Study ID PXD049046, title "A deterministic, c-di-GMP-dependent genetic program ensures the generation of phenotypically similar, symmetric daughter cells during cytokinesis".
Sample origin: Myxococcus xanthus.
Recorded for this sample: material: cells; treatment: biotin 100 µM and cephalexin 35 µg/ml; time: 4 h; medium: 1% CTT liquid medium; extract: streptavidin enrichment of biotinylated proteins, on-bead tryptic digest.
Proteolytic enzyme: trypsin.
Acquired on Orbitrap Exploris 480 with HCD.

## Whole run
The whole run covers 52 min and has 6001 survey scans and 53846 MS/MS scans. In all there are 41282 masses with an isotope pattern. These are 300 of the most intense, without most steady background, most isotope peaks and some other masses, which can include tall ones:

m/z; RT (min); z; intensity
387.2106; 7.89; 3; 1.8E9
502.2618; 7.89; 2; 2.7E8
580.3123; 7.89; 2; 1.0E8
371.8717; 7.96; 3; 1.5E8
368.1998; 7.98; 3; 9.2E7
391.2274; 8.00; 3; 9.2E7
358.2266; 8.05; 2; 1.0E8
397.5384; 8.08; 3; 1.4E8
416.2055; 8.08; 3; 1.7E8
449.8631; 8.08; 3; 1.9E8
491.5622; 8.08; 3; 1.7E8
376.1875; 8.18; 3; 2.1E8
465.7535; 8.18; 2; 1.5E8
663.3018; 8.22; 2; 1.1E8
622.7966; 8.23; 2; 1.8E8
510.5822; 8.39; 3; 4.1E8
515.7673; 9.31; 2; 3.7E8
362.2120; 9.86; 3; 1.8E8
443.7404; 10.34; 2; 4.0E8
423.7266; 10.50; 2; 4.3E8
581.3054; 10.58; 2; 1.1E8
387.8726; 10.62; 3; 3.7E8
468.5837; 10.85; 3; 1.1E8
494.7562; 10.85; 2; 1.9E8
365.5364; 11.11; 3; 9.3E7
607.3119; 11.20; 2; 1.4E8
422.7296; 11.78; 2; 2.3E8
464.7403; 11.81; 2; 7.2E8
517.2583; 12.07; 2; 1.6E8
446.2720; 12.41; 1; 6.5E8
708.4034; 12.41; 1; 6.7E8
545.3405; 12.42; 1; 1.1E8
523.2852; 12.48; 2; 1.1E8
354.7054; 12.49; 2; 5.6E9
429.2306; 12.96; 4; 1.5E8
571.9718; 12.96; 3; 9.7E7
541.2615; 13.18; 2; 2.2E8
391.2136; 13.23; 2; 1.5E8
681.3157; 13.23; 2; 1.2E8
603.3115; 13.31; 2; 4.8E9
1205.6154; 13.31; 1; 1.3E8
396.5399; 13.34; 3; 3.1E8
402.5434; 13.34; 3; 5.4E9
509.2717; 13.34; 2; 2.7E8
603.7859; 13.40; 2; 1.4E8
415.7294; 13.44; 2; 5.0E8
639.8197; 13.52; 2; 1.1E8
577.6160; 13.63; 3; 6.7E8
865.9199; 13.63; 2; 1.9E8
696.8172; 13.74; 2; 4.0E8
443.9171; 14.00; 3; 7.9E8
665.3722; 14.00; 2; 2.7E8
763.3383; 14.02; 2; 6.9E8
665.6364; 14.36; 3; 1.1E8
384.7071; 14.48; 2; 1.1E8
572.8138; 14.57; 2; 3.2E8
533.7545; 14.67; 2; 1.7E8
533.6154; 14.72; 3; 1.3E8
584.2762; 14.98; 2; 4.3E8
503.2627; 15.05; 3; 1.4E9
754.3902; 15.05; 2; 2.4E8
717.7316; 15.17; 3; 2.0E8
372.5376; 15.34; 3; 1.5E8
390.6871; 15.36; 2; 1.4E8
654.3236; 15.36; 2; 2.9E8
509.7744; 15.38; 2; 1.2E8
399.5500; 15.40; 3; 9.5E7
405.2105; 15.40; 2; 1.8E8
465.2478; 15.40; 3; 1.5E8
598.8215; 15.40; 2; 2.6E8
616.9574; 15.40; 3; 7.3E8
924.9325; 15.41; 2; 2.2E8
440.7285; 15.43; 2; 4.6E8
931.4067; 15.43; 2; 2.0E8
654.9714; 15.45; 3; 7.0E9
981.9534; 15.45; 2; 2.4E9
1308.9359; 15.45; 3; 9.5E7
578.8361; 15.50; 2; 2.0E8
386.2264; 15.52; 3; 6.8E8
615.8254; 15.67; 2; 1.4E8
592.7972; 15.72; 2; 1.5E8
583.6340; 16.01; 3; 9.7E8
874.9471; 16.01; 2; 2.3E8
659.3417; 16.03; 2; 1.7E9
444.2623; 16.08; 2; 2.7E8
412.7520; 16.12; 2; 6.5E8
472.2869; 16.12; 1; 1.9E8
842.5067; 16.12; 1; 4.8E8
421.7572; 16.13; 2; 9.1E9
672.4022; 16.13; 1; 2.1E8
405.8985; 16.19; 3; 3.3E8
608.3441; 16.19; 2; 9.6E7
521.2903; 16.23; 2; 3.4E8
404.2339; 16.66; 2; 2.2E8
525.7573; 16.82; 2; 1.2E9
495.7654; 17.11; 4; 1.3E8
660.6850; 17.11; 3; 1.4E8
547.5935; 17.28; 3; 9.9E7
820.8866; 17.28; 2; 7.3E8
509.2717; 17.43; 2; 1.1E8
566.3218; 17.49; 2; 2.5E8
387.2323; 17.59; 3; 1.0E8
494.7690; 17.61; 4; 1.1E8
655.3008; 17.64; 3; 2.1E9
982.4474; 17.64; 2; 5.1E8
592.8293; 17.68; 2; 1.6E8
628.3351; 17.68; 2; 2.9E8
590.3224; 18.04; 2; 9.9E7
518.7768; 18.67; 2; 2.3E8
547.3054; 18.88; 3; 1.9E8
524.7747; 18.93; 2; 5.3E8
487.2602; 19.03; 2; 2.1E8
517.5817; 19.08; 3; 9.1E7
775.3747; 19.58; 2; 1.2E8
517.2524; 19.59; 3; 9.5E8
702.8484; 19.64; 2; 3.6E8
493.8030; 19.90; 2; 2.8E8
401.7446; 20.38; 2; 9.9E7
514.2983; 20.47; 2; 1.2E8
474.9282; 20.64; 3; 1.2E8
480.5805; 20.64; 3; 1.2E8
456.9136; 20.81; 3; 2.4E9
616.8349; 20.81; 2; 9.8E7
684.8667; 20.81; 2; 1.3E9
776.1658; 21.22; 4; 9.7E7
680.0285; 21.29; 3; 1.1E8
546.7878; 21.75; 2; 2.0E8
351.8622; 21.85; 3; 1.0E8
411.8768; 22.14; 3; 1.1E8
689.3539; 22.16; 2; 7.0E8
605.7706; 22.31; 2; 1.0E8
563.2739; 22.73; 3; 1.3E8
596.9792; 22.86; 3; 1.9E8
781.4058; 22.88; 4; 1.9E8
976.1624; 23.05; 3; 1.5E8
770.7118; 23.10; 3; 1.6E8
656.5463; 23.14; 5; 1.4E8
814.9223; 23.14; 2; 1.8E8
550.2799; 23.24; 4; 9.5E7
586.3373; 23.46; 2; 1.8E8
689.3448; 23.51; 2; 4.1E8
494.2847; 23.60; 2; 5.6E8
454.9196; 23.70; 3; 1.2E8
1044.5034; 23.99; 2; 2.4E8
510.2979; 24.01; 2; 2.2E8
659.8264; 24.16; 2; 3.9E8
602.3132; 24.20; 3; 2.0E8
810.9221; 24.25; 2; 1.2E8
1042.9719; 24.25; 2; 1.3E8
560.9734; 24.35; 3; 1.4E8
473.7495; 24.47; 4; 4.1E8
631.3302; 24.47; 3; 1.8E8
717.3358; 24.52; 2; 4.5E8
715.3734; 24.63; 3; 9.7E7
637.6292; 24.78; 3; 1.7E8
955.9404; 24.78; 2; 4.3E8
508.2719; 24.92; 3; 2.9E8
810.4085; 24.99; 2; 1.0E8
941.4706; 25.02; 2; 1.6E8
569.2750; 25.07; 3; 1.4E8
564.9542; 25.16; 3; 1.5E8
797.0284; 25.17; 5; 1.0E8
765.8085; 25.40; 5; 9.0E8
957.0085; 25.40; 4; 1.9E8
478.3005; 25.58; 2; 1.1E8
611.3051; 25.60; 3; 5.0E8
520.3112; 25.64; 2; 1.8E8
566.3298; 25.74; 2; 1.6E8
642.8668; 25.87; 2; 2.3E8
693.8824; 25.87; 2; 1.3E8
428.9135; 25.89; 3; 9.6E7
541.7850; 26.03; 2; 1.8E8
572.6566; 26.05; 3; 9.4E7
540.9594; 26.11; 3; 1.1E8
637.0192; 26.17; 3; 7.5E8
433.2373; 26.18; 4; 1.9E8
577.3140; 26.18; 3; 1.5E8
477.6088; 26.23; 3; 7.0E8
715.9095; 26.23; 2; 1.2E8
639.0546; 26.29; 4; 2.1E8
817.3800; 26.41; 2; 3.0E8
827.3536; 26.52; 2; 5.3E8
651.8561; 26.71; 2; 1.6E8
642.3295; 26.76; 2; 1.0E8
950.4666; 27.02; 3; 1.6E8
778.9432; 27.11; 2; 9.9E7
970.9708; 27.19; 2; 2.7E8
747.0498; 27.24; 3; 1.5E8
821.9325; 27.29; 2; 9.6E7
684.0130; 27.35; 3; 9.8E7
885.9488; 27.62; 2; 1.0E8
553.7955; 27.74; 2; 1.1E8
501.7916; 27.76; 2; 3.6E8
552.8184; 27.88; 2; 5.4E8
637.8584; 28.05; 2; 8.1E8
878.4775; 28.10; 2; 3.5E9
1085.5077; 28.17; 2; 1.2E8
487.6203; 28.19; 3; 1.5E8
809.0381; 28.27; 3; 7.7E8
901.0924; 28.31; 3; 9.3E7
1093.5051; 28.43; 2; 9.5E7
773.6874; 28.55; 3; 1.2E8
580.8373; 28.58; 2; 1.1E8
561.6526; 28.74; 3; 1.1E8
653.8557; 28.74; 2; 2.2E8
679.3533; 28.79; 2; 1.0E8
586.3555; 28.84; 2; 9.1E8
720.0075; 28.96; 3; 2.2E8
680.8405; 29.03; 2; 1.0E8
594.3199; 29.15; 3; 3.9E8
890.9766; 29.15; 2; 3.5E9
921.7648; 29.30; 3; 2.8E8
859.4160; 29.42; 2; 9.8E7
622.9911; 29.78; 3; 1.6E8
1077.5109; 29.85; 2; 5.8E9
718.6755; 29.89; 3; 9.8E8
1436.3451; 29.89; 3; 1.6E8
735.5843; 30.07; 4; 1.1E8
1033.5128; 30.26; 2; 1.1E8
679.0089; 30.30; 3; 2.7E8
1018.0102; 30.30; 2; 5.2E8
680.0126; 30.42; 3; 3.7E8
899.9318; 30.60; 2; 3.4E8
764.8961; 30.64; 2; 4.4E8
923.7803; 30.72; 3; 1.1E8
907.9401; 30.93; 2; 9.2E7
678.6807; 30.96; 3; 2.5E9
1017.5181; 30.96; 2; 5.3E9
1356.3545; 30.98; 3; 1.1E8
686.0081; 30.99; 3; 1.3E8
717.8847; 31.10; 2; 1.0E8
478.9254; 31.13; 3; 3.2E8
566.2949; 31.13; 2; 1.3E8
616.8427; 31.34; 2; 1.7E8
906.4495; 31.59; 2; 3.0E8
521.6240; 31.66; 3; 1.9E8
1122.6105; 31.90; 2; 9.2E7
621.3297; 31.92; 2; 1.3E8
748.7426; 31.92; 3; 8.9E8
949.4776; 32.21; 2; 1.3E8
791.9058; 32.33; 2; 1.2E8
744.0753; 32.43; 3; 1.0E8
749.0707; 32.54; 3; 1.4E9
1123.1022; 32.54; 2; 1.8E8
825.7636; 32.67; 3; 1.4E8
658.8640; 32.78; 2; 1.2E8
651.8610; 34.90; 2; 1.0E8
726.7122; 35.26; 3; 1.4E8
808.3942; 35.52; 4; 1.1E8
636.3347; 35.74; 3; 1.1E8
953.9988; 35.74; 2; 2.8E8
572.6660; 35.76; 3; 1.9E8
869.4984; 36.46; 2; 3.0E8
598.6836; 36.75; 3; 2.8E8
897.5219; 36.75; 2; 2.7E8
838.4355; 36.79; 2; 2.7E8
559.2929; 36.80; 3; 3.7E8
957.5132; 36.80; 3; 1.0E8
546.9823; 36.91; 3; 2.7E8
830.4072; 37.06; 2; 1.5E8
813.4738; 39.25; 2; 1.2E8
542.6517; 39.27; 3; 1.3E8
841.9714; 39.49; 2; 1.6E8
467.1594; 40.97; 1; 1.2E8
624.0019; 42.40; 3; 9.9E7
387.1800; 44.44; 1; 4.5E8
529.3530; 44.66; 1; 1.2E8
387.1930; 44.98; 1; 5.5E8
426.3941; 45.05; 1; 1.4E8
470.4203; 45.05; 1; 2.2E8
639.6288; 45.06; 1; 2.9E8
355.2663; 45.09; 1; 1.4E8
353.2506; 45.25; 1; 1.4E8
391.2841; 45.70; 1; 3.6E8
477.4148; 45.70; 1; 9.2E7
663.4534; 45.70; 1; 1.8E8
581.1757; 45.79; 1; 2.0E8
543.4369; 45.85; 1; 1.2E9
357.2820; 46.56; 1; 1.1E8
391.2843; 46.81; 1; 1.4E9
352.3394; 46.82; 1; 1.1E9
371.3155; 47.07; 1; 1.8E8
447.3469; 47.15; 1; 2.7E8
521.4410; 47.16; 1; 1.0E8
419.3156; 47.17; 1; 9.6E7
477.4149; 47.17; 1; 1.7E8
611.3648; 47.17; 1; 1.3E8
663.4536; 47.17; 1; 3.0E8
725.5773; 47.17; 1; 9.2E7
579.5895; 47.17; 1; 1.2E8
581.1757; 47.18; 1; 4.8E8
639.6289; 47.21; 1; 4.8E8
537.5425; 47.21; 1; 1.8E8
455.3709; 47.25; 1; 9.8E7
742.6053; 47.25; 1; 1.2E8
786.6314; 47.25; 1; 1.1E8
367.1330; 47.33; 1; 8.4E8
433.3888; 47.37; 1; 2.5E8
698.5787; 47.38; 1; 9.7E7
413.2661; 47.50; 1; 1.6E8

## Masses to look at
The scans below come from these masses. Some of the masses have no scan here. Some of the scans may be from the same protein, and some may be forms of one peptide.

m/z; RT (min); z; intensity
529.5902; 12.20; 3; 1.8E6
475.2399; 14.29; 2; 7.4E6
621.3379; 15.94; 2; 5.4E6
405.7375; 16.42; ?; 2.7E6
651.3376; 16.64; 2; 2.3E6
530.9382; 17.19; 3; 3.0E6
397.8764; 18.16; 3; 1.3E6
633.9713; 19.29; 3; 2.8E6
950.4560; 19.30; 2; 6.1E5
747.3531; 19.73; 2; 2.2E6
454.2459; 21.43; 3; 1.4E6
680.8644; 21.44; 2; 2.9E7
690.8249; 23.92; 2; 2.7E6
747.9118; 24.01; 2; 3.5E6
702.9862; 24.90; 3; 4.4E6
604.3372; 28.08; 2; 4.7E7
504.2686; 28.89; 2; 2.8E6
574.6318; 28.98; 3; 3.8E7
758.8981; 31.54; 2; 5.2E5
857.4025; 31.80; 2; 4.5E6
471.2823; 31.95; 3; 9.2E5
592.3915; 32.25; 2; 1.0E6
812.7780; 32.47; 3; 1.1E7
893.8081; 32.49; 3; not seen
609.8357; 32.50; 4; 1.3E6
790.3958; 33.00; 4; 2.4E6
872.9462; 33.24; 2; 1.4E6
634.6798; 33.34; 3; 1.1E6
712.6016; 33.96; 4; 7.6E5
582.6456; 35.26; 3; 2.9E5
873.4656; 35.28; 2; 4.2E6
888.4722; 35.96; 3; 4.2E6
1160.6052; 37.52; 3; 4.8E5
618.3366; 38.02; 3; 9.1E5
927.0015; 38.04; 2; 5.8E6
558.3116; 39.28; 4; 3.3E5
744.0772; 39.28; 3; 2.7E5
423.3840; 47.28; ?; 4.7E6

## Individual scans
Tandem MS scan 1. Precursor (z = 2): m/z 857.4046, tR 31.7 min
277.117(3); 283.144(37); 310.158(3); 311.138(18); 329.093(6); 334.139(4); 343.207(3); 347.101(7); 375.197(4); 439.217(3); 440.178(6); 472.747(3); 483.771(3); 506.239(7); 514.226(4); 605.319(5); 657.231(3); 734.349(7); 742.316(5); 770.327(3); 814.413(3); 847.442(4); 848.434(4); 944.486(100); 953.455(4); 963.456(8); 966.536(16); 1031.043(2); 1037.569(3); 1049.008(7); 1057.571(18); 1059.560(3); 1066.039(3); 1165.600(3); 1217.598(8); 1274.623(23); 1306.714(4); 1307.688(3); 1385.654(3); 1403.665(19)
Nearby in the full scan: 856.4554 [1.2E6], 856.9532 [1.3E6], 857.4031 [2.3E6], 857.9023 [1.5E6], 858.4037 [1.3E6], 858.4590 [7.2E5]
Leading candidate: YFEGC(+57.02)LPIEVMAER - 99%
Source protein: Methylenetetrahydrofolate--tRNA-(uracil-5-)-methyltransferase TrmFO (trmFO, Q9S449)
Peaks accounted for: internal FE (277.117); a_2 (283.144); b_2 (311.138); internal EGC(+57.02)-H2O (329.093); internal FEG (334.139); internal EGC(+57.02) (347.101); y_3 (375.197); b_3 (440.178); y_8++ (472.747); y_4 (506.239); b_5 (657.231); y_6 (734.349); b_6 (770.327); y_7 (847.442); y_8 (944.486); y_9 (1057.571); y_10 (1217.598); y_11 (1274.623); y_12-H2O (1385.654); y_12 (1403.665)

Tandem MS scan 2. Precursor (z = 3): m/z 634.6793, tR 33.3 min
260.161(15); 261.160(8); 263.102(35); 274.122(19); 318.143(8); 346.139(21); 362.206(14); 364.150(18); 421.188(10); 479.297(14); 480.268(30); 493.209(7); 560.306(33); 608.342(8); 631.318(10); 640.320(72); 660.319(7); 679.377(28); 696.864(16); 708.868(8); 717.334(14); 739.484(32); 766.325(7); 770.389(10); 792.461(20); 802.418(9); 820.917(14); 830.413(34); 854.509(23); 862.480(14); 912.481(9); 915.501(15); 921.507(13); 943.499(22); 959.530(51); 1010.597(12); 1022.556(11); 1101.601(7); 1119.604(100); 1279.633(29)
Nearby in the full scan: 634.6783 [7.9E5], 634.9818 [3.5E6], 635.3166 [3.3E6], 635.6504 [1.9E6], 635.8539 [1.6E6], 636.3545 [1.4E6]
Leading candidate: RYGPADGLIPGEAAVFLR - 90%
Source protein: Beta-ketoacyl synthase N-terminal domain-containing protein (MXAN_2097, Q1DAJ8)
Peaks accounted for: internal YGP (318.143); y_9++ (480.268); b_13-H2O++ (640.320); b_6 (660.319); y_13++ (679.377); b_7 (717.334); a_8 (802.418); b_8 (830.413); y_8 (862.480); a_9 (915.501); b_9 (943.499); y_9 (959.530); b_10-H2O (1022.556); b_13-H2O (1279.633)
Probably co-isolated: DFTFIC(+57.02)PTEIAEFGKK (3+), giving b_2 (263.102); b_3 (364.150); y_4 (479.297); y_5 (608.342); y_7 (792.461); y_8 (921.507); y_10 (1119.604)

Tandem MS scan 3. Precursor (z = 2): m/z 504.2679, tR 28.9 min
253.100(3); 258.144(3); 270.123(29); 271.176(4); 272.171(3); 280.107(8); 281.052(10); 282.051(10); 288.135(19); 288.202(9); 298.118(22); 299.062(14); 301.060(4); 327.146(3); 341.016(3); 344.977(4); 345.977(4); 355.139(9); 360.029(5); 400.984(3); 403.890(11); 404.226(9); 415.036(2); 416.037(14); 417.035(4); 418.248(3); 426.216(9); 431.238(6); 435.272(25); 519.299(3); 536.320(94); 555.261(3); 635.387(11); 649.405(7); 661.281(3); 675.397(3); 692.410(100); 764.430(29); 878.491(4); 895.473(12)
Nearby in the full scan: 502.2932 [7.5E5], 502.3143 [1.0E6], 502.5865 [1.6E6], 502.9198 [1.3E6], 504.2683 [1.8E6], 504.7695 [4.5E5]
Leading candidate: EWGVTFLR - 99%
Source protein: Beta-ketoacyl synthase N-terminal domain-containing protein (MXAN_2097, Q1DAJ8)
Peaks accounted for: internal GVT (258.144); y_2-NH3 (271.176); a_2 (288.135); y_2 (288.202); b_2-H2O (298.118); b_3-H2O (355.139); y_3-NH3 (418.248); y_7-NH3++ (431.238); y_3 (435.272); y_4 (536.320); b_5-H2O (555.261); y_5 (635.387); y_6 (692.410); y_7 (878.491)

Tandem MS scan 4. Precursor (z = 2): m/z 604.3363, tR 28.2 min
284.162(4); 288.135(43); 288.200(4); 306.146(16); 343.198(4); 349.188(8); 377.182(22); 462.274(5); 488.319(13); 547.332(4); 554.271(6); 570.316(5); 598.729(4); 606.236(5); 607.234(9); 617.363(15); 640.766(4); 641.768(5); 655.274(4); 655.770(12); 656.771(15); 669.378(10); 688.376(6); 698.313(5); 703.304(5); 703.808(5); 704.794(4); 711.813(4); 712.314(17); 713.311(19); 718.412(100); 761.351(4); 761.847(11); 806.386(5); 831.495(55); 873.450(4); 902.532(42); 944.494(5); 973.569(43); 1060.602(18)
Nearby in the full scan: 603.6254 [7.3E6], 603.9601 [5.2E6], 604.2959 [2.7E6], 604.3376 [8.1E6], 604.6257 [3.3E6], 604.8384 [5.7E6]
Leading candidate: FSAAITESLLR - 99%
Source protein: Methylenetetrahydrofolate--tRNA-(uracil-5-)-methyltransferase TrmFO (trmFO, Q9S449)
Peaks accounted for: b_3-H2O (288.135); y_2 (288.200); b_3 (306.146); internal SAAI (343.198); a_4 (349.188); b_4 (377.182); y_4 (488.319); y_5 (617.363); y_6 (718.412); y_7 (831.495); y_8 (902.532); y_9 (973.569); y_10 (1060.602)

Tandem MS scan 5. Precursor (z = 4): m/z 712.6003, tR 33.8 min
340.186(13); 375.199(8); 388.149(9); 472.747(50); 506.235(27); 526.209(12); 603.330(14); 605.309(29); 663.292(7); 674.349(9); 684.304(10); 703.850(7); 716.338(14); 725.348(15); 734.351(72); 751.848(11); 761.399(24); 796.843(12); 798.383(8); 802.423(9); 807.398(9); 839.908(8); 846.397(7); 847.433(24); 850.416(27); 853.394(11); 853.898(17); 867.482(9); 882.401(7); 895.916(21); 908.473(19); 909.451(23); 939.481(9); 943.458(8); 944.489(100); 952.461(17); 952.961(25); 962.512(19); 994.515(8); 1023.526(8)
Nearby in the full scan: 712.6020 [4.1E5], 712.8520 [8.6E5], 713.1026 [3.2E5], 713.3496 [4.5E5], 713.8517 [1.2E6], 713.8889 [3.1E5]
Relative to scan 1, this peptide measures about 1133.58 Da heavier. Recurring here: scan 1's y_3, y_4, y_6, y_7, y_8 and y_8++.
Leading candidate: VVPHAFEEPKYFEGC(+57.02)LPIEVMAER - 90%
Source protein: Methylenetetrahydrofolate--tRNA-(uracil-5-)-methyltransferase TrmFO (trmFO, Q9S449)
Peaks accounted for: internal PIE (340.186); y_3 (375.199); y_8++ (472.747); y_4 (506.235); y_5 (605.309); y_6-H2O (716.338); y_6 (734.351); y_7 (847.433); b_15++ (895.916); b_8 (909.451); b_16-H2O++ (943.458); y_8 (944.489); b_16++ (952.461); b_16++ isotope (952.961)

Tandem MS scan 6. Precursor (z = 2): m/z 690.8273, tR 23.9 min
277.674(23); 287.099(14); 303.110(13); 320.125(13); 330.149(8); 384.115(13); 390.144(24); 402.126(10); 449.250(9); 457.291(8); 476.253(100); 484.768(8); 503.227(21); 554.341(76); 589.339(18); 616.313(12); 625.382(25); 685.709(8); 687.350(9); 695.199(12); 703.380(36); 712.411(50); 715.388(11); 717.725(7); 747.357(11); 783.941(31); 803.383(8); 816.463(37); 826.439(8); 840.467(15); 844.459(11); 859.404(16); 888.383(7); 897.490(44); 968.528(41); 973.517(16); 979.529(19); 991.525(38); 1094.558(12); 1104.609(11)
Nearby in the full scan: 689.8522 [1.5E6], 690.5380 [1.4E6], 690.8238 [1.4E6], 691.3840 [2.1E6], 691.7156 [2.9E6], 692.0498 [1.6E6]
Leading candidate: GGGDDYLNLPMTK - 99%
Source protein: Methylenetetrahydrofolate--tRNA-(uracil-5-)-methyltransferase TrmFO (trmFO, Q9S449)
Peaks accounted for: b_4 (287.099); internal PMT (330.149); b_5-H2O (384.115); b_5 (402.126); y_4 (476.253); y_5 (589.339); y_6 (703.380); y_7 (816.463); b_9-NH3 (888.383); y_8 (979.529); y_9 (1094.558)
Probably co-isolated: EFTKPIAGFIAGQSAPPGKR (3+), giving y_4 (457.291); y_5 (554.341); y_6 (625.382); y_7 (712.411); y_8 (840.467); b_8 (844.459); y_9 (897.490); y_10 (968.528); b_9 (991.525); b_10 (1104.609)

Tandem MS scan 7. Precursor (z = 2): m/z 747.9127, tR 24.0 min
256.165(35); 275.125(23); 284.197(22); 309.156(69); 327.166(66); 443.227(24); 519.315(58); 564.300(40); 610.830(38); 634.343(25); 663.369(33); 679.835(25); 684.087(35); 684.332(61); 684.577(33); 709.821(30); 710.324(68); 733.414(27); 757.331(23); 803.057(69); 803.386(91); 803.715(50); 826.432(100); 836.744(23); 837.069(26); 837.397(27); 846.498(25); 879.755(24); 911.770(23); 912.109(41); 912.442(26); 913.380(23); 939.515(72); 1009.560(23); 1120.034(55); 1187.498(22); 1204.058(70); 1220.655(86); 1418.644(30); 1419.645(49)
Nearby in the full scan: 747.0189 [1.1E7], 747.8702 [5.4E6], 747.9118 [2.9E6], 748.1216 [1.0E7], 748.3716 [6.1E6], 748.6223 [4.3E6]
Leading candidate: LNTNLIYVGSVSSK - 90%
Source protein: DofB protein (dofB, Q8G9G0)
Peaks accounted for: b_4 (443.227); y_6 (564.300); y_12++ (634.343); y_7 (663.369); y_8 (826.432); y_9 (939.515)

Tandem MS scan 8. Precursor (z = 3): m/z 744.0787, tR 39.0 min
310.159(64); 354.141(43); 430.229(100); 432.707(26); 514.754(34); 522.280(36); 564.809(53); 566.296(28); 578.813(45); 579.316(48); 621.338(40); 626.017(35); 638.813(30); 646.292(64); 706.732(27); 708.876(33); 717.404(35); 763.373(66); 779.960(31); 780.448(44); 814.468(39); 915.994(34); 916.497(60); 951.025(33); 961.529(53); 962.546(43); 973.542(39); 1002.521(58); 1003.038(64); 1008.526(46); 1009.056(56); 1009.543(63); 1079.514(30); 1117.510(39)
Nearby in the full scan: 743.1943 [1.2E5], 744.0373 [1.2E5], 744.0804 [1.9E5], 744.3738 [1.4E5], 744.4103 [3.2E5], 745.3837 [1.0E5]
Leading candidate: LLEGAHPLTSHLFASLLPEGK - 90%
Source protein: DNA primase (dnaG, P50070)
Peaks accounted for: y_4 (430.229); b_11++ (578.813); b_11++ isotope (579.316); b_6 (621.338); b_13++ (708.876); y_8 (814.468); y_9 (961.529); y_19++ (1002.521)

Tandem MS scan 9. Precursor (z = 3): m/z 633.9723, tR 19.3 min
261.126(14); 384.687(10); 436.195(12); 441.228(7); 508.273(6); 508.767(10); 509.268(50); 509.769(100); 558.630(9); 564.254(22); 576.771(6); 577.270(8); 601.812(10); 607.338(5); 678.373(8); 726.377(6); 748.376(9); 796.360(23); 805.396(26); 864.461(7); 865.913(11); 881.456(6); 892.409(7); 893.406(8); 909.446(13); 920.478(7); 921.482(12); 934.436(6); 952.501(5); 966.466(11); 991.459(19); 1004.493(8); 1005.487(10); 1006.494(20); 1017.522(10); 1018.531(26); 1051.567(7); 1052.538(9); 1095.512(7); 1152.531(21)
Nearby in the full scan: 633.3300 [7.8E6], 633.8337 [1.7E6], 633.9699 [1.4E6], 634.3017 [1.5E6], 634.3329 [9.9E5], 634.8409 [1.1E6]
Leading candidate: YSREPYLGEGLAQTC(+57.02)R - 90%
Source protein: Beta-ketoacyl synthase N-terminal domain-containing protein (MXAN_2097, Q1DAJ8)
Peaks accounted for: y_3 (436.195); y_4 (564.254); b_10++ (576.771); b_10++ isotope (577.270); y_6 (748.376); b_6 (796.360); y_7 (805.396); b_7 (909.446); y_8 (934.436); b_8 (966.466); y_9 (991.459); b_9 (1095.512); b_10 (1152.531)

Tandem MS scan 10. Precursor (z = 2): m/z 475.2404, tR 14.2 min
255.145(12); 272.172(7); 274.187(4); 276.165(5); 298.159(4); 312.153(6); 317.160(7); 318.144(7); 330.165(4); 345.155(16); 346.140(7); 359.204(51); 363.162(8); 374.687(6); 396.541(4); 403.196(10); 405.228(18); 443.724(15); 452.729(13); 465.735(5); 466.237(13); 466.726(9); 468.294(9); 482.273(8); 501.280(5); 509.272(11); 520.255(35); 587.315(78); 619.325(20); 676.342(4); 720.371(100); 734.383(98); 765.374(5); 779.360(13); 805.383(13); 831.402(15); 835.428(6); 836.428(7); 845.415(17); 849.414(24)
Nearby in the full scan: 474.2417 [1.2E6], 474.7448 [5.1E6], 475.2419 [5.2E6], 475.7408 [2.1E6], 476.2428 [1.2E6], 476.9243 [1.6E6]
Leading candidate: NTFIDSPR - 99%
Source protein: Methylenetetrahydrofolate--tRNA-(uracil-5-)-methyltransferase TrmFO (trmFO, Q9S449)
Peaks accounted for: y_2-NH3 (255.145); y_2 (272.172); b_3-H2O (345.155); b_3-NH3 (346.140); y_3 (359.204); b_3 (363.162); p-H2O++ (466.237); p-NH3++ (466.726); y_5 (587.315); y_6 (734.383); y_7 (835.428)

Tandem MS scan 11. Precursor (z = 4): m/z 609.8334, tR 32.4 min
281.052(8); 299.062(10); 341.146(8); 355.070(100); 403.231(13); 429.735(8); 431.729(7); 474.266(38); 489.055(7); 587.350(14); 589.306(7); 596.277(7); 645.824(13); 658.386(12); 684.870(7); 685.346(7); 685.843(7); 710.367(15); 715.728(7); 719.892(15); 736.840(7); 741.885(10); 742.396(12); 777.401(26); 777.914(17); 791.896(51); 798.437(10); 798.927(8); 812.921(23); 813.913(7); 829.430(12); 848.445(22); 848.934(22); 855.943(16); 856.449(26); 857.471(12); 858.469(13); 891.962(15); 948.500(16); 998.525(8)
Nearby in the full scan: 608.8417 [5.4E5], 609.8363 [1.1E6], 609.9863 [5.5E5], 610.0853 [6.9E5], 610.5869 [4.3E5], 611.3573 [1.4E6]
Leading candidate: ALGSLVLSAADANRVPAGDALAVER - 90%
Source protein: Methylenetetrahydrofolate--tRNA-(uracil-5-)-methyltransferase TrmFO (trmFO, Q9S449)
Peaks accounted for: internal PAGD (341.146); y_3 (403.231); y_4 (474.266); y_5 (587.350); y_6 (658.386); y_15++ (777.401); y_16++ (812.921); y_17++ (848.445); y_18++ (891.962); y_19++ (948.500); y_10 (998.525)

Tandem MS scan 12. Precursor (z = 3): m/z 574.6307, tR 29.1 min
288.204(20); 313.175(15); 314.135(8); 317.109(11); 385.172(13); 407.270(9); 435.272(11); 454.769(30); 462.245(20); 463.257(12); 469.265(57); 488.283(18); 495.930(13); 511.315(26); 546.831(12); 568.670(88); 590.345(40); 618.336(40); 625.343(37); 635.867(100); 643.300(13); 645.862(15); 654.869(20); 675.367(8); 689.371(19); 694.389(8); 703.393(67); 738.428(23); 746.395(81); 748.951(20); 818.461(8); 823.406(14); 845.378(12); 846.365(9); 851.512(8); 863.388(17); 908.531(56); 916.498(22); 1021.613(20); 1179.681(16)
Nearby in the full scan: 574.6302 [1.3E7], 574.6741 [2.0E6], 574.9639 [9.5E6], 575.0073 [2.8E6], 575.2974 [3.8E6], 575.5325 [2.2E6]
Leading candidate: SDNPESAIGLLHAELR - 99%
Source protein: Methylenetetrahydrofolate--tRNA-(uracil-5-)-methyltransferase TrmFO (trmFO, Q9S449)
Peaks accounted for: y_2 (288.204); y_5++ (313.175); internal PES (314.135); b_3 (317.109); internal PESA (385.172); internal LLHA (435.272); y_8++ (454.769); y_13+++ (469.265); y_4 (488.283); y_9++ (511.315); y_10++ (546.831); y_11++ (590.345); y_5 (625.343); y_12-H2O++ (645.862); y_12++ (654.869); y_13-H2O++ (694.389); y_13++ (703.393); y_6 (738.428); y_7 (851.512); y_8 (908.531); y_9 (1021.613); y_11 (1179.681)

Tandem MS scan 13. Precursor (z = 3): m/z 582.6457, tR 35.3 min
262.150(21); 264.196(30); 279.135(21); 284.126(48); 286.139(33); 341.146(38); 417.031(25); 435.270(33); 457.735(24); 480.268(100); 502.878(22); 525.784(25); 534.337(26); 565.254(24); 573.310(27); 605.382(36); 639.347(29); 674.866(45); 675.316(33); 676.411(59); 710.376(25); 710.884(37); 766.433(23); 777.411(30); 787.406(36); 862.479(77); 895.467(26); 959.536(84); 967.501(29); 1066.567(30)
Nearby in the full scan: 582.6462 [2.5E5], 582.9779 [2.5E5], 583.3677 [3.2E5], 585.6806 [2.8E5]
Compared with scan 2, this peptide measures about 156.10 Da lighter. Recurring here: that scan's y_8, y_9 and y_9++. Moved by the same mass: that scan's b_9 to 787.406 (b_8 here).
Leading candidate: YGPADGLIPGEAAVFLR - 90%
Source protein: Beta-ketoacyl synthase N-terminal domain-containing protein (MXAN_2097, Q1DAJ8)
Peaks accounted for: internal PAD (284.126); internal DGL (286.139); internal GPAD (341.146); y_3 (435.270); y_9++ (480.268); y_4 (534.337); y_5 (605.382); y_6 (676.411); b_8 (787.406); y_8 (862.479); y_9 (959.536)

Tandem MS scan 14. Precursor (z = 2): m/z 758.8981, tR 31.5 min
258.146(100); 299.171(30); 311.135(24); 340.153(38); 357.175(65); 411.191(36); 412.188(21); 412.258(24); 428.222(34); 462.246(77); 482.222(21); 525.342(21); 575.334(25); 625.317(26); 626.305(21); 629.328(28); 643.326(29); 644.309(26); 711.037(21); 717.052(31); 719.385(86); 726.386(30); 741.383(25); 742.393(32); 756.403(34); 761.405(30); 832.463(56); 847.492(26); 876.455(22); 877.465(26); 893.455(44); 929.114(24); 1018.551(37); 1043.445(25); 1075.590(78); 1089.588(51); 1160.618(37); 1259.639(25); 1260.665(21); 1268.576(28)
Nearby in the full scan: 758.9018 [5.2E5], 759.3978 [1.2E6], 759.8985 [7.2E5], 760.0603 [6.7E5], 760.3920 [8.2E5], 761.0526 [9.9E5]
Leading candidate: QDLAAWLPHAGVPAA - 90%
Source protein: Methylenetetrahydrofolate--tRNA-(uracil-5-)-methyltransferase TrmFO (trmFO, Q9S449)
Peaks accounted for: y_3 (258.146); b_3-NH3 (340.153); b_3 (357.175); b_4-NH3 (411.191); b_4 (428.222); internal PHAGV (462.246); b_5-NH3 (482.222); y_8 (719.385); y_9 (832.463); b_8-H2O (877.465); y_10 (1018.551); y_11 (1089.588); y_12 (1160.618); b_12 (1259.639)

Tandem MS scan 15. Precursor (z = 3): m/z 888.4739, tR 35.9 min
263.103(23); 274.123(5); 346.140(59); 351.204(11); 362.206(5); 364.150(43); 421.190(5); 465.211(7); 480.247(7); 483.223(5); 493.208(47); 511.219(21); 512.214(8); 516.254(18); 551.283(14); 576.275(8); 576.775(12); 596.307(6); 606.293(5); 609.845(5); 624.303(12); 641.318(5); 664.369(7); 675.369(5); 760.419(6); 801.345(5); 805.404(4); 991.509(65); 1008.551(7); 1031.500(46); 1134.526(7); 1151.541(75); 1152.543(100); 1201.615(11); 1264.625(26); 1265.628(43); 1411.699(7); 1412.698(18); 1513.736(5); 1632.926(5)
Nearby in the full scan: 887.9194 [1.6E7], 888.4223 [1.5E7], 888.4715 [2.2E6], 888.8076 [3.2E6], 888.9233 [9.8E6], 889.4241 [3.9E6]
Leading candidate: EAAAGLERPLPLMLGLPEETELSAR - 90%
Source protein: Beta-ketoacyl synthase N-terminal domain-containing protein (MXAN_2097, Q1DAJ8)
Peaks accounted for: y_9++ (516.254); b_12++ (609.845); b_7-H2O (624.303); b_13++ (675.369); b_15++ (760.419); y_7 (805.404); b_10-NH3 (991.509); b_10 (1008.551); y_9 (1031.500); y_11 (1201.615); b_16 (1632.926)
Probably co-isolated: DFTFIC(+57.02)PTEIAEFGK (2+), giving b_2 (263.103); y_3 (351.204); b_3 (364.150); y_4 (480.247); b_4 (511.219); y_5 (551.283); y_6 (664.369); y_10 (1151.541); y_11 (1264.625); y_12 (1411.699)

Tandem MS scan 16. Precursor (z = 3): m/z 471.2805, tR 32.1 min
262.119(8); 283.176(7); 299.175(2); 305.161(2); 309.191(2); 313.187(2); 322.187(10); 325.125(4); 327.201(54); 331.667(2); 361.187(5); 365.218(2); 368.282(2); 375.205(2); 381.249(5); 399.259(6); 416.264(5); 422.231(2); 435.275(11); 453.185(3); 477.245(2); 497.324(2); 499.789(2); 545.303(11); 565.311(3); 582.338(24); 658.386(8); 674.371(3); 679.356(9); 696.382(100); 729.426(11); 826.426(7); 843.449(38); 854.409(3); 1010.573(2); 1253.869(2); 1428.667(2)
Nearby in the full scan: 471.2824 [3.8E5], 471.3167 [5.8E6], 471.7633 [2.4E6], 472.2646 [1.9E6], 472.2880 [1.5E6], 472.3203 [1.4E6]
Leading candidate: ALGLASGIALELQR - 90%
Source protein: Beta-ketoacyl synthase N-terminal domain-containing protein (MXAN_2097, Q1DAJ8)
Peaks accounted for: y_6++ (365.218); y_3 (416.264); y_4 (545.303); y_5 (658.386); y_6 (729.426)
Probably co-isolated: VFNFIFR (2+), giving y_2 (322.187); b_3 (361.187); y_3 (435.275); y_4 (582.338); y_5 (696.382); y_6 (843.449)

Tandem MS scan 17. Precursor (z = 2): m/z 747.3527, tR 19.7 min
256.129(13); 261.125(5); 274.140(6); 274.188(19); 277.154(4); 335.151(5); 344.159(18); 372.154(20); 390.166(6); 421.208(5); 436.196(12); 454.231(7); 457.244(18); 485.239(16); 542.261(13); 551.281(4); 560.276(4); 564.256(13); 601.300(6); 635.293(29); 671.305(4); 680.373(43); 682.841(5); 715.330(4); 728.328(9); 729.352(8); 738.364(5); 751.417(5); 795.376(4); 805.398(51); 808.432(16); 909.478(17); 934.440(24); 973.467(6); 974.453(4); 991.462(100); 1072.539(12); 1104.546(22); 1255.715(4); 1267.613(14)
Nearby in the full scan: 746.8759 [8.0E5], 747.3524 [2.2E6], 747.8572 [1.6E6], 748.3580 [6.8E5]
Compared with scan 9, the neutral mass is about 406.20 Da lighter. Recurring here: scan 9's y_3, y_4, y_7, y_8 and y_9. Moved by the same mass: that scan's b_6 to 390.166 (b_3 here), b_8 to 560.276 (b_5 here).
Leading candidate: EPYLGEGLAQTC(+57.02)R - 99%
Source protein: Beta-ketoacyl synthase N-terminal domain-containing protein (MXAN_2097, Q1DAJ8)
Peaks accounted for: internal PY (261.125); internal YL (277.154); y_2 (335.151); b_3-H2O (372.154); b_3 (390.166); y_3 (436.196); b_4-H2O (485.239); b_5-H2O (542.261); b_5 (560.276); y_4 (564.256); y_5 (635.293); b_6-H2O (671.305); y_12++ (682.841); b_7-H2O (728.328); y_7 (805.398); y_8 (934.440); y_9 (991.462); y_10 (1104.546); y_11 (1267.613)
Probably co-isolated: TTAFYTGAPPPDVR (2+), giving b_3 (274.140); y_2 (274.188); b_4 (421.208); y_6 (680.373); y_8 (808.432); y_9 (909.478); y_10 (1072.539)

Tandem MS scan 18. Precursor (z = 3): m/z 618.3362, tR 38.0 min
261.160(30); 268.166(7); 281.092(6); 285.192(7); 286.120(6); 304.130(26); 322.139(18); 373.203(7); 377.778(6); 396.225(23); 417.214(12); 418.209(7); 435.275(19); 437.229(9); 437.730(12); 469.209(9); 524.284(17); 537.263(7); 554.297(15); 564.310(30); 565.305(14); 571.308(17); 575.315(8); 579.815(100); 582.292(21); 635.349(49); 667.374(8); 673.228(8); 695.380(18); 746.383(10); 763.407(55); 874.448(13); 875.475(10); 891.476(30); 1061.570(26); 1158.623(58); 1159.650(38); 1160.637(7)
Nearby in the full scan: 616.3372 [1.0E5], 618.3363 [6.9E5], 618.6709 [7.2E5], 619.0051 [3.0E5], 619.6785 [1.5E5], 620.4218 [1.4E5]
Leading candidate: IFSSFIPGLQQAEFLR - 99%
Source protein: Methylenetetrahydrofolate--tRNA-(uracil-5-)-methyltransferase TrmFO (trmFO, Q9S449)
Peaks accounted for: b_2 (261.160); internal IPG (268.166); internal FSS-H2O (304.130); internal FSS (322.139); y_6-H2O++ (373.203); internal PGLQ (396.225); b_4-H2O (417.214); y_3 (435.275); y_7-H2O++ (437.229); y_7-NH3++ (437.730); internal FSSF (469.209); internal PGLQQ (524.284); a_5 (554.297); y_4 (564.310); y_10-NH3++ (571.308); y_10++ (579.815); b_5 (582.292); y_5 (635.349); b_6 (695.380); y_6-NH3 (746.383); y_6 (763.407); y_7-NH3 (874.448); y_7 (891.476); y_9 (1061.570); y_10 (1158.623)

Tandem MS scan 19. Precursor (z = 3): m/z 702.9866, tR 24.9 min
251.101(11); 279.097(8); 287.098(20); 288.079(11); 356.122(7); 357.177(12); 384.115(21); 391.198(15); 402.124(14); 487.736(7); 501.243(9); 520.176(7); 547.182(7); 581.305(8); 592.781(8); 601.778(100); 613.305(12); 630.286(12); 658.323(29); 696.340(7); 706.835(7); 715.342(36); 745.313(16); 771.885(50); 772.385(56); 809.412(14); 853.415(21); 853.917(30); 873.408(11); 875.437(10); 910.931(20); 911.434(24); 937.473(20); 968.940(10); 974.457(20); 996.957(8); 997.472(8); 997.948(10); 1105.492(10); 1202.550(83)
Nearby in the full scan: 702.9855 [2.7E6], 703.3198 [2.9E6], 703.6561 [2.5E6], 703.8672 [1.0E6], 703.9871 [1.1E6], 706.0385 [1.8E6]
Compared with scan 6, this peptide measures about 726.30 Da heavier. The peaks in common include scan 6's b_4 and b_5. Moved by the same mass: scan 6's y_4 to 1202.550 (y_9 here).
Leading candidate: GGGDDYLNLPMTKDEYYR - 99%
Source protein: Methylenetetrahydrofolate--tRNA-(uracil-5-)-methyltransferase TrmFO (trmFO, Q9S449)
Peaks accounted for: internal DY-CO (251.101); internal DY (279.097); b_4 (287.098); b_5-H2O (384.115); internal YLN (391.198); b_5 (402.124); y_7++ (487.736); y_3 (501.243); b_6-H2O (547.182); y_9++ (601.778); y_4 (630.286); y_10++ (658.323); y_11-NH3++ (706.835); y_11++ (715.342); y_5 (745.313); y_12++ (771.885); y_12++ isotope (772.385); y_13++ (853.415); y_13++ isotope (853.917); y_6 (873.408); y_14++ (910.931); y_14++ isotope (911.434); y_7 (974.457); y_16++ (996.957); y_8 (1105.492); y_9 (1202.550)

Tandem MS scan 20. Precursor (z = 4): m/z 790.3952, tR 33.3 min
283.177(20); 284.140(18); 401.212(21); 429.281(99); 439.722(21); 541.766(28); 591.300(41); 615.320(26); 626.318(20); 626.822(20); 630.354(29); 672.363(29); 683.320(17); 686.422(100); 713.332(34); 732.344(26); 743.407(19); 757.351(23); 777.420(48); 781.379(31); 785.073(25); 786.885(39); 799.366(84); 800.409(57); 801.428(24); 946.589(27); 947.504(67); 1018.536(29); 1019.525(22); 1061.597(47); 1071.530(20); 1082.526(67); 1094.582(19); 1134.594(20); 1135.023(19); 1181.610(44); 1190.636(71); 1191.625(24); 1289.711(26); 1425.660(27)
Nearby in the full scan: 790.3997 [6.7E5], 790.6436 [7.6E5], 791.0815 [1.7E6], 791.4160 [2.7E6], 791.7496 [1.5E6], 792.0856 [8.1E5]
Leading candidate: HVTGEAHPPDYPHQPSNISFGIFSPLTGR - 60%
Source protein: Methylenetetrahydrofolate--tRNA-(uracil-5-)-methyltransferase TrmFO (trmFO, Q9S449), if the peptide is right
Peaks accounted for: y_6 (630.354); b_7 (732.344); y_7 (777.420); y_10 (1094.582); b_21++ (1135.023); y_11 (1181.610)
Probably co-isolated: RLEESPSPWVEDFLGTVPGKK (3+), giving y_4 (429.281); y_10 (1061.597); b_9 (1082.526); y_11 (1190.636); b_12 (1425.660)

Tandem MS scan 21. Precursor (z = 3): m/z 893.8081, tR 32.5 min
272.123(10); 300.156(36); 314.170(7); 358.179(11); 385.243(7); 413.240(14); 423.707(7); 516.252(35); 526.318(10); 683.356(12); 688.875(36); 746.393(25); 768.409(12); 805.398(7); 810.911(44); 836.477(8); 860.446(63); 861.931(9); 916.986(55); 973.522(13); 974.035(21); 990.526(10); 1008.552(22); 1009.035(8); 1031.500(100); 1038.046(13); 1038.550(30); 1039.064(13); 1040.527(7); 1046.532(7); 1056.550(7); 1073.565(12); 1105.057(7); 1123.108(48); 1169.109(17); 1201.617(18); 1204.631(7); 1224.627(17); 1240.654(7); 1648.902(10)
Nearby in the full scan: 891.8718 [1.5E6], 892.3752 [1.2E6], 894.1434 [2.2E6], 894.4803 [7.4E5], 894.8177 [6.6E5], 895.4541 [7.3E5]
Compared with scan 15, the neutral mass is about 16.00 Da heavier. The peaks in common include scan 15's b_10, y_7, y_9, y_9++ and y_11. Shifted by that mass, divided by the ion's charge: that scan's b_13++ to 683.356, b_15++ to 768.409, b_16 to 1648.902.
Leading candidate: EAAAGLERPLPLM(+15.99)LGLPEETELSAR - 90%
Source protein: Beta-ketoacyl synthase N-terminal domain-containing protein (MXAN_2097, Q1DAJ8)
Peaks accounted for: b_3 (272.123); internal GLE (300.156); internal PLM(+15.99) (358.179); y_9++ (516.252); b_13++ (683.356); b_15++ (768.409); y_7 (805.398); b_10-H2O (990.526); b_10 (1008.552); y_9 (1031.500); y_21++ (1169.109); y_11 (1201.617); y_22++ (1204.631); b_16 (1648.902)

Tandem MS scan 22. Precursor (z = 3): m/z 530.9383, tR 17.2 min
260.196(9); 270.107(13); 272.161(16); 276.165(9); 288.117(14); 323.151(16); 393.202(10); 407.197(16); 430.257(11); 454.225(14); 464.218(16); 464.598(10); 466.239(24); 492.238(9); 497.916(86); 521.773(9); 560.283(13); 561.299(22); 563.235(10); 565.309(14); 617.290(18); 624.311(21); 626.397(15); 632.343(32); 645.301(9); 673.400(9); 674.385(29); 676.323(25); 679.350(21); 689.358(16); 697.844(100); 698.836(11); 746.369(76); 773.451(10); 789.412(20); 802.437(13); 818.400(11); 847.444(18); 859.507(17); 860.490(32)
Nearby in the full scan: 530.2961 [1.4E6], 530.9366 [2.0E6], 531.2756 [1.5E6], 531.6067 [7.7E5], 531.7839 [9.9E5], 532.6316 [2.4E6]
Leading candidate: VPFERDPANVYQR - 99%
Source protein: Transcriptional initiation protein Tat (BHS09_27465, A0AAE6KUH4)
Peaks accounted for: y_3 (466.239); y_12+++ (497.916); y_4 (565.309); y_10++ (624.311); internal PFERD (645.301); y_5 (679.350); y_11++ (697.844); y_12++ (746.369); y_7 (847.444)

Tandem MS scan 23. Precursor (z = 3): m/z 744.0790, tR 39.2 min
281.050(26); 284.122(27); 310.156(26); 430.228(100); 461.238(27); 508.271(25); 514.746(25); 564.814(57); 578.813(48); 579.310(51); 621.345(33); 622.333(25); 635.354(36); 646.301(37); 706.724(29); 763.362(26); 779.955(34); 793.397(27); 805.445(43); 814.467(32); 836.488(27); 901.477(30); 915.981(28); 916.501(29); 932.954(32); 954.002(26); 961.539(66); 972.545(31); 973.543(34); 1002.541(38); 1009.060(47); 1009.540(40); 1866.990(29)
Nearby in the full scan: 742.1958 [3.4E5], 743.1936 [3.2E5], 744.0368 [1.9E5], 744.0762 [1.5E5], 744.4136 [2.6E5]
Same precursor as scan 8 and at about the same time. Shared peaks include scan 8's b_6, b_11++, y_4, y_8, y_9 and y_19++.
Leading candidate: LLEGAHPLTSHLFASLLPEGK - 90%
Source protein: DNA primase (dnaG, P50070)
Peaks accounted for: y_4 (430.228); b_11++ (578.813); b_11++ isotope (579.310); b_6 (621.345); b_12++ (635.354); y_15++ (805.445); y_8 (814.467); y_9 (961.539); y_19++ (1002.541)

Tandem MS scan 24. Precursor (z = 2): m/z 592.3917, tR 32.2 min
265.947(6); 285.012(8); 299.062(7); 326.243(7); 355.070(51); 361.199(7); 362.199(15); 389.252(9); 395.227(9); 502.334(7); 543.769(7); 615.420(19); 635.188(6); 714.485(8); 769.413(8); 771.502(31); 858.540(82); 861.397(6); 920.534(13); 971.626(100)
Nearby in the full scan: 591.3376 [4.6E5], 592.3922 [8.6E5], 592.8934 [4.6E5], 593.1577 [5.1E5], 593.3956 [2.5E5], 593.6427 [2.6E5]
Leading candidate: VIISGVLILTR - 99%
Source protein: DofB protein (dofB, Q8G9G0)
Peaks accounted for: b_3 (326.243); y_3 (389.252); y_4 (502.334); y_5 (615.420); y_6 (714.485); y_7 (771.502); y_8 (858.540); y_9 (971.626)

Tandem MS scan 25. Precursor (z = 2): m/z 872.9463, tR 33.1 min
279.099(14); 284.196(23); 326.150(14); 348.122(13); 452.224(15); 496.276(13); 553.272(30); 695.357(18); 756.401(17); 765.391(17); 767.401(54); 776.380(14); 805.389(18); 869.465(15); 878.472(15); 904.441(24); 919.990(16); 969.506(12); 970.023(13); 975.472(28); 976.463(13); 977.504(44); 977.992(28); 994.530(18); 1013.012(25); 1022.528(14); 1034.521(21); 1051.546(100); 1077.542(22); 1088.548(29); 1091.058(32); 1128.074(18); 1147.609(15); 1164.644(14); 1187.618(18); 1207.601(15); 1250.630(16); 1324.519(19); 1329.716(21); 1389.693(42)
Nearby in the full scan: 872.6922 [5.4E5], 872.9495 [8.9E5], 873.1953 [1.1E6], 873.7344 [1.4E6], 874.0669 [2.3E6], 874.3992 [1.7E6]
Leading candidate: EDVTLVLAQMQEAAAR - 90%
Source protein: DofB protein (dofB, Q8G9G0)
Peaks accounted for: y_7 (776.380); y_8 (904.441); b_9 (969.506); y_9 (975.472); y_10 (1088.548); y_11 (1187.618)
Probably co-isolated: MSAMENATSNATDMIGNLTLTYNR (3+), giving y_3 (452.224); y_4 (553.272); y_6 (767.401); y_8 (994.530); y_10 (1164.644); b_13 (1324.519)

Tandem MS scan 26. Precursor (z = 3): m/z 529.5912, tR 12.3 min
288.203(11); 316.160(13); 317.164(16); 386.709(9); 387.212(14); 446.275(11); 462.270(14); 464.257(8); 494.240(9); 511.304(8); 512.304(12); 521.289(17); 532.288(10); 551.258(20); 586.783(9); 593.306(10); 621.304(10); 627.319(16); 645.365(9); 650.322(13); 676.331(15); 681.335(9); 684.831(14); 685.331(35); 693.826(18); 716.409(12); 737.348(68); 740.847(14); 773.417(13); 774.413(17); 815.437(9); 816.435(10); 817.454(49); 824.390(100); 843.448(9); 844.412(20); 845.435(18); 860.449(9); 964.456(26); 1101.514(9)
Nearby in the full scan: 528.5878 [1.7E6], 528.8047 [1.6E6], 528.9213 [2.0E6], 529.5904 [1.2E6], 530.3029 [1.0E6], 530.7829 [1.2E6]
Leading candidate: LSDVAHGGEQMSTVR - 99%
Source protein: FtsX-like permease family protein (HNV28_31230, A0A7Y4MUK7)
Peaks accounted for: y_4 (462.270); y_10++ (551.258); y_11++ (586.783); y_5 (593.306); y_12-H2O++ (627.319); y_13-H2O++ (684.831); y_13++ (693.826); b_8 (737.348); y_9 (964.456); y_10 (1101.514)

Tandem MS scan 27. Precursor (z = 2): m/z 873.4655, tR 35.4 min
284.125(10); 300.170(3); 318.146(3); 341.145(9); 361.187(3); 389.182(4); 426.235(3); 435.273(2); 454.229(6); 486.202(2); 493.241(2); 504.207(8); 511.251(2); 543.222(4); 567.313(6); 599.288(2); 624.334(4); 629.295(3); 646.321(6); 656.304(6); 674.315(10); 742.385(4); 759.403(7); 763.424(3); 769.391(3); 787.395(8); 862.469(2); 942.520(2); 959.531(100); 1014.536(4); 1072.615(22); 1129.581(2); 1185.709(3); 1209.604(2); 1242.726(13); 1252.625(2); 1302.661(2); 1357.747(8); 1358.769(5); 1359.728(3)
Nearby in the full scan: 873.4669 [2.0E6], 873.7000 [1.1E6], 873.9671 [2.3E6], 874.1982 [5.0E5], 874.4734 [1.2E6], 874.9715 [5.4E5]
Same neutral mass as scan 13, in a different charge state and at about the same time. The peaks in common include that scan's b_8, y_3, y_8 and y_9.
Leading candidate: YGPADGLIPGEAAVFLR - 99%
Source protein: Beta-ketoacyl synthase N-terminal domain-containing protein (MXAN_2097, Q1DAJ8)
Peaks accounted for: internal PAD (284.125); b_3 (318.146); internal GPAD (341.145); a_4 (361.187); b_4 (389.182); y_3 (435.273); internal PADGL (454.229); b_5-H2O (486.202); b_5 (504.207); b_6-H2O (543.222); internal PADGLI (567.313); a_7 (646.321); b_7-H2O (656.304); b_7 (674.315); a_8 (759.403); y_15++ (763.424); b_8-H2O (769.391); b_8 (787.395); y_8 (862.469); y_9 (959.531); y_10 (1072.615); y_11 (1185.709); y_12 (1242.726); y_13 (1357.747)

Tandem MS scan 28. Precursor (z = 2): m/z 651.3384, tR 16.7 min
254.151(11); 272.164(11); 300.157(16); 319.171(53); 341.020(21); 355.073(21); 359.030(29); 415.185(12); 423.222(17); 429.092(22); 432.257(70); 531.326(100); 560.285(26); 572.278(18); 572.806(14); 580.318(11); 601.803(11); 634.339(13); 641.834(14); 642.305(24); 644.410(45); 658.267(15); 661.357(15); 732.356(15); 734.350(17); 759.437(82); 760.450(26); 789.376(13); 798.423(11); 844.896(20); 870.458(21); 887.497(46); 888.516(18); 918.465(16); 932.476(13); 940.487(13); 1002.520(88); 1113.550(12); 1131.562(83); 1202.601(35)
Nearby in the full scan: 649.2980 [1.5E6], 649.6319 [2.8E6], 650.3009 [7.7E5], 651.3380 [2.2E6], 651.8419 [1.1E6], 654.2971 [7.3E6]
Leading candidate: VAEDQDIVLSGR - 99%
Source protein: Lipoprotein (MXAN_5297, Q1D1M5)
Peaks accounted for: a_3 (272.164); b_3 (300.157); y_3 (319.171); b_4 (415.185); y_4 (432.257); y_5 (531.326); y_11++ (601.803); y_6 (644.410); b_6 (658.267); y_7 (759.437); y_8-NH3 (870.458); y_8 (887.497); y_9 (1002.520); y_10-H2O (1113.550); y_10 (1131.562); y_11 (1202.601)

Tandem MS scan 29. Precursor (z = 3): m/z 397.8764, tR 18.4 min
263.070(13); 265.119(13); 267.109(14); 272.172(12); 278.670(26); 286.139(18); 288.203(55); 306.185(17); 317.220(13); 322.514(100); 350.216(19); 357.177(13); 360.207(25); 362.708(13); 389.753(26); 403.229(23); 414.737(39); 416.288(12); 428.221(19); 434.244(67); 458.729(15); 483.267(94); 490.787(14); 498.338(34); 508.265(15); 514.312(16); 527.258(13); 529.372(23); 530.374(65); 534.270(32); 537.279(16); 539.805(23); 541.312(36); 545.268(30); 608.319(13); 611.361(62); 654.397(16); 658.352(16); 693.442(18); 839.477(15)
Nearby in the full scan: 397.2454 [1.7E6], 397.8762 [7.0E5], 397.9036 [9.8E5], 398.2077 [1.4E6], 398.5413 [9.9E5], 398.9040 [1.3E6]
Leading candidate: ARETSLMDLR - 90%
Source protein: Beta-ketoacyl synthase N-terminal domain-containing protein (MXAN_2097, Q1DAJ8)
Peaks accounted for: y_2 (288.203); y_3 (403.229); b_5-H2O (527.258); y_4 (534.270); b_5 (545.268); b_6 (658.352)

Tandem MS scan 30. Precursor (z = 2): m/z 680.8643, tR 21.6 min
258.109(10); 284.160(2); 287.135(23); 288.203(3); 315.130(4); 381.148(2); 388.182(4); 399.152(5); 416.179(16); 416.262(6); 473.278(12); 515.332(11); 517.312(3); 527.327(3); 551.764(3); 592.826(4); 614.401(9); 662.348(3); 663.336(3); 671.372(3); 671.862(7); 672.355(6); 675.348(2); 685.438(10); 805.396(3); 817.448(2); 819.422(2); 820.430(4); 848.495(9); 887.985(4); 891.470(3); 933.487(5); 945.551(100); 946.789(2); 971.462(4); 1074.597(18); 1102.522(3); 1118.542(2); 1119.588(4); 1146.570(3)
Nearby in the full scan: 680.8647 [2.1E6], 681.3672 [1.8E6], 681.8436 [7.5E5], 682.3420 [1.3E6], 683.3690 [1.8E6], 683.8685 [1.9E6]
Leading candidate: TGQEPYAVVQLR - 99%
Source protein: Methylenetetrahydrofolate--tRNA-(uracil-5-)-methyltransferase TrmFO (trmFO, Q9S449)
Peaks accounted for: internal QE (258.109); b_3 (287.135); y_2 (288.203); internal GQE (315.130); a_4 (388.182); b_4-NH3 (399.152); b_4 (416.179); y_3 (416.262); y_8++ (473.278); y_4 (515.332); y_10-H2O++ (592.826); y_5 (614.401); p-H2O++ (671.862); p-NH3++ (672.355); y_6 (685.438); y_7 (848.495); y_8 (945.551); y_9 (1074.597)

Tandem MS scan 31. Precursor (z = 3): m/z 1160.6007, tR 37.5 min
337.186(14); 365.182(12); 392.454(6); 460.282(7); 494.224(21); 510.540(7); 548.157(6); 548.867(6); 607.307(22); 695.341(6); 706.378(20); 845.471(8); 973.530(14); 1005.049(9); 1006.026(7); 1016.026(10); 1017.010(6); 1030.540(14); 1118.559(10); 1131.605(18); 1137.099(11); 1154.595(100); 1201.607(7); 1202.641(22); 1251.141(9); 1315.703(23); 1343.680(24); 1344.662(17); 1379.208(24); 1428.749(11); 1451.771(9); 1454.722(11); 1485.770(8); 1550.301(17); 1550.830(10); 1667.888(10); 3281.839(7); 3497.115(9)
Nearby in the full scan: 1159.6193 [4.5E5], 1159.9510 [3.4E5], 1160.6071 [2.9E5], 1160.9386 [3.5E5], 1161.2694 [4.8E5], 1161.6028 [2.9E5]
Leading candidate: QPGVELVAGEVEQLPEDGPVVIATGPLTSDALTR, carrying a sodium ion in place of a proton (+21.982 Da) at an undetermined site - 40%
Source protein: Methylenetetrahydrofolate--tRNA-(uracil-5-)-methyltransferase TrmFO (trmFO, Q9S449), if the peptide is right
Peaks accounted for: b_4-NH3 (365.182); y_4 (460.282); b_5-NH3 (494.224); b_6-NH3 (607.307); b_7-NH3 (706.378); y_9 (973.530); y_20++ (1016.026); y_10 (1030.540); y_11 (1131.605); p-H2O+++ (1154.595); y_12 (1202.641); y_13 (1315.703); y_26++ (1343.680); y_27++ (1379.208); y_28++ (1428.749); y_33-NH3++ (1667.888)

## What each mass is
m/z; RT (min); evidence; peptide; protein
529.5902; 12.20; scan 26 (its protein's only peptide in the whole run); LSDVAHGGEQMSTVR; FtsX-like permease family protein (A0A7Y4MUK7) (rests on one peptide)
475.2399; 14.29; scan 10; NTFIDSPR; trmFO
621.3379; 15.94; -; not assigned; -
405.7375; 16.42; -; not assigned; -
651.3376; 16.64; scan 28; VAEDQDIVLSGR; Lipoprotein (Q1D1M5)
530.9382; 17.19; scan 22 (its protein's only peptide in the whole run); VPFERDPANVYQR; Transcriptional initiation protein Tat (A0AAE6KUH4) (rests on one peptide)
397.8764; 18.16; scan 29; ARETSLMDLR; Beta-ketoacyl synthase N-terminal domain-containing protein (Q1DAJ8)
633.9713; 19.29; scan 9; YSREPYLGEGLAQTC(+57.02)R; Beta-ketoacyl synthase N-terminal domain-containing protein (Q1DAJ8)
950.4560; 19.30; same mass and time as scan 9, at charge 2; YSREPYLGEGLAQTC(+57.02)R; Beta-ketoacyl synthase N-terminal domain-containing protein (Q1DAJ8)
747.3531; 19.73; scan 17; EPYLGEGLAQTC(+57.02)R; Beta-ketoacyl synthase N-terminal domain-containing protein (Q1DAJ8)
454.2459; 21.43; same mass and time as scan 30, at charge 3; TGQEPYAVVQLR; trmFO
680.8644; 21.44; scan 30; TGQEPYAVVQLR; trmFO
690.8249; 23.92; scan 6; GGGDDYLNLPMTK; trmFO
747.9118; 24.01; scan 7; LNTNLIYVGSVSSK; dofB
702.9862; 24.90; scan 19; GGGDDYLNLPMTKDEYYR; trmFO
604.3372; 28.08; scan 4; FSAAITESLLR; trmFO
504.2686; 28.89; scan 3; EWGVTFLR; Beta-ketoacyl synthase N-terminal domain-containing protein (Q1DAJ8)
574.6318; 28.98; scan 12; SDNPESAIGLLHAELR; trmFO
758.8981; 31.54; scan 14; QDLAAWLPHAGVPAA; trmFO
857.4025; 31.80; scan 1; YFEGC(+57.02)LPIEVMAER; trmFO
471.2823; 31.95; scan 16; ALGLASGIALELQR; Beta-ketoacyl synthase N-terminal domain-containing protein (Q1DAJ8)
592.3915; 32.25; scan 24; VIISGVLILTR; dofB
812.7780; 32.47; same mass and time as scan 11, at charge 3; ALGSLVLSAADANRVPAGDALAVER; trmFO
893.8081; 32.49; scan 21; EAAAGLERPLPLM(+15.99)LGLPEETELSAR; Beta-ketoacyl synthase N-terminal domain-containing protein (Q1DAJ8)
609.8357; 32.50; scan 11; ALGSLVLSAADANRVPAGDALAVER; trmFO
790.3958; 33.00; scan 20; HVTGEAHPPDYPHQPSNISFGIFSPLTGR (uncertain); trmFO, if the peptide is right
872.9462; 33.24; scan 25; EDVTLVLAQMQEAAAR; dofB
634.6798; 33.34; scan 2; RYGPADGLIPGEAAVFLR; Beta-ketoacyl synthase N-terminal domain-containing protein (Q1DAJ8)
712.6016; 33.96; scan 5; VVPHAFEEPKYFEGC(+57.02)LPIEVMAER; trmFO
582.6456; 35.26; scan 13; YGPADGLIPGEAAVFLR; Beta-ketoacyl synthase N-terminal domain-containing protein (Q1DAJ8)
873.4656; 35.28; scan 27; YGPADGLIPGEAAVFLR; Beta-ketoacyl synthase N-terminal domain-containing protein (Q1DAJ8)
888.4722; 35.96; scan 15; EAAAGLERPLPLMLGLPEETELSAR; Beta-ketoacyl synthase N-terminal domain-containing protein (Q1DAJ8)
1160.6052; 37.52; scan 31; QPGVELVAGEVEQLPEDGPVVIATGPLTSDALTR with a sodium ion in place of a proton (+21.982 Da) (unlocalised) (only a guess); trmFO, if the peptide is right
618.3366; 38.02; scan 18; IFSSFIPGLQQAEFLR; trmFO
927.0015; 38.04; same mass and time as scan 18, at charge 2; IFSSFIPGLQQAEFLR; trmFO
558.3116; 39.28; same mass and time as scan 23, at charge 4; LLEGAHPLTSHLFASLLPEGK; dnaG
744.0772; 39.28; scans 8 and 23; LLEGAHPLTSHLFASLLPEGK; dnaG
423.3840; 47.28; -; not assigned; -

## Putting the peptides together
- Scans 1, 4, 5, 6, 10, 11, 12, 14, 18, 19 and 30: 11 peptides of Methylenetetrahydrofolate--tRNA-(uracil-5-)-methyltransferase TrmFO (trmFO, Q9S449). These scans cover residues 61-101, 104-114, 187-204, 215-238, 258-269, 295-310, 317-324 and 432-446 of its 457 residues. Scans 20 and 31 may belong here too.
- Scans 2, 3, 9, 13, 15, 16, 17, 21, 27 and 29: 8 peptides of Beta-ketoacyl synthase N-terminal domain-containing protein (MXAN_2097, Q1DAJ8). These scans cover residues 34-43, 85-109, 118-131, 186-203, 234-249 and 278-285 of its 354 residues.
- Scans 7, 24 and 25: 3 peptides of DofB protein (dofB, Q8G9G0). These scans cover residues 26-55 and 98-108 of its 149 residues.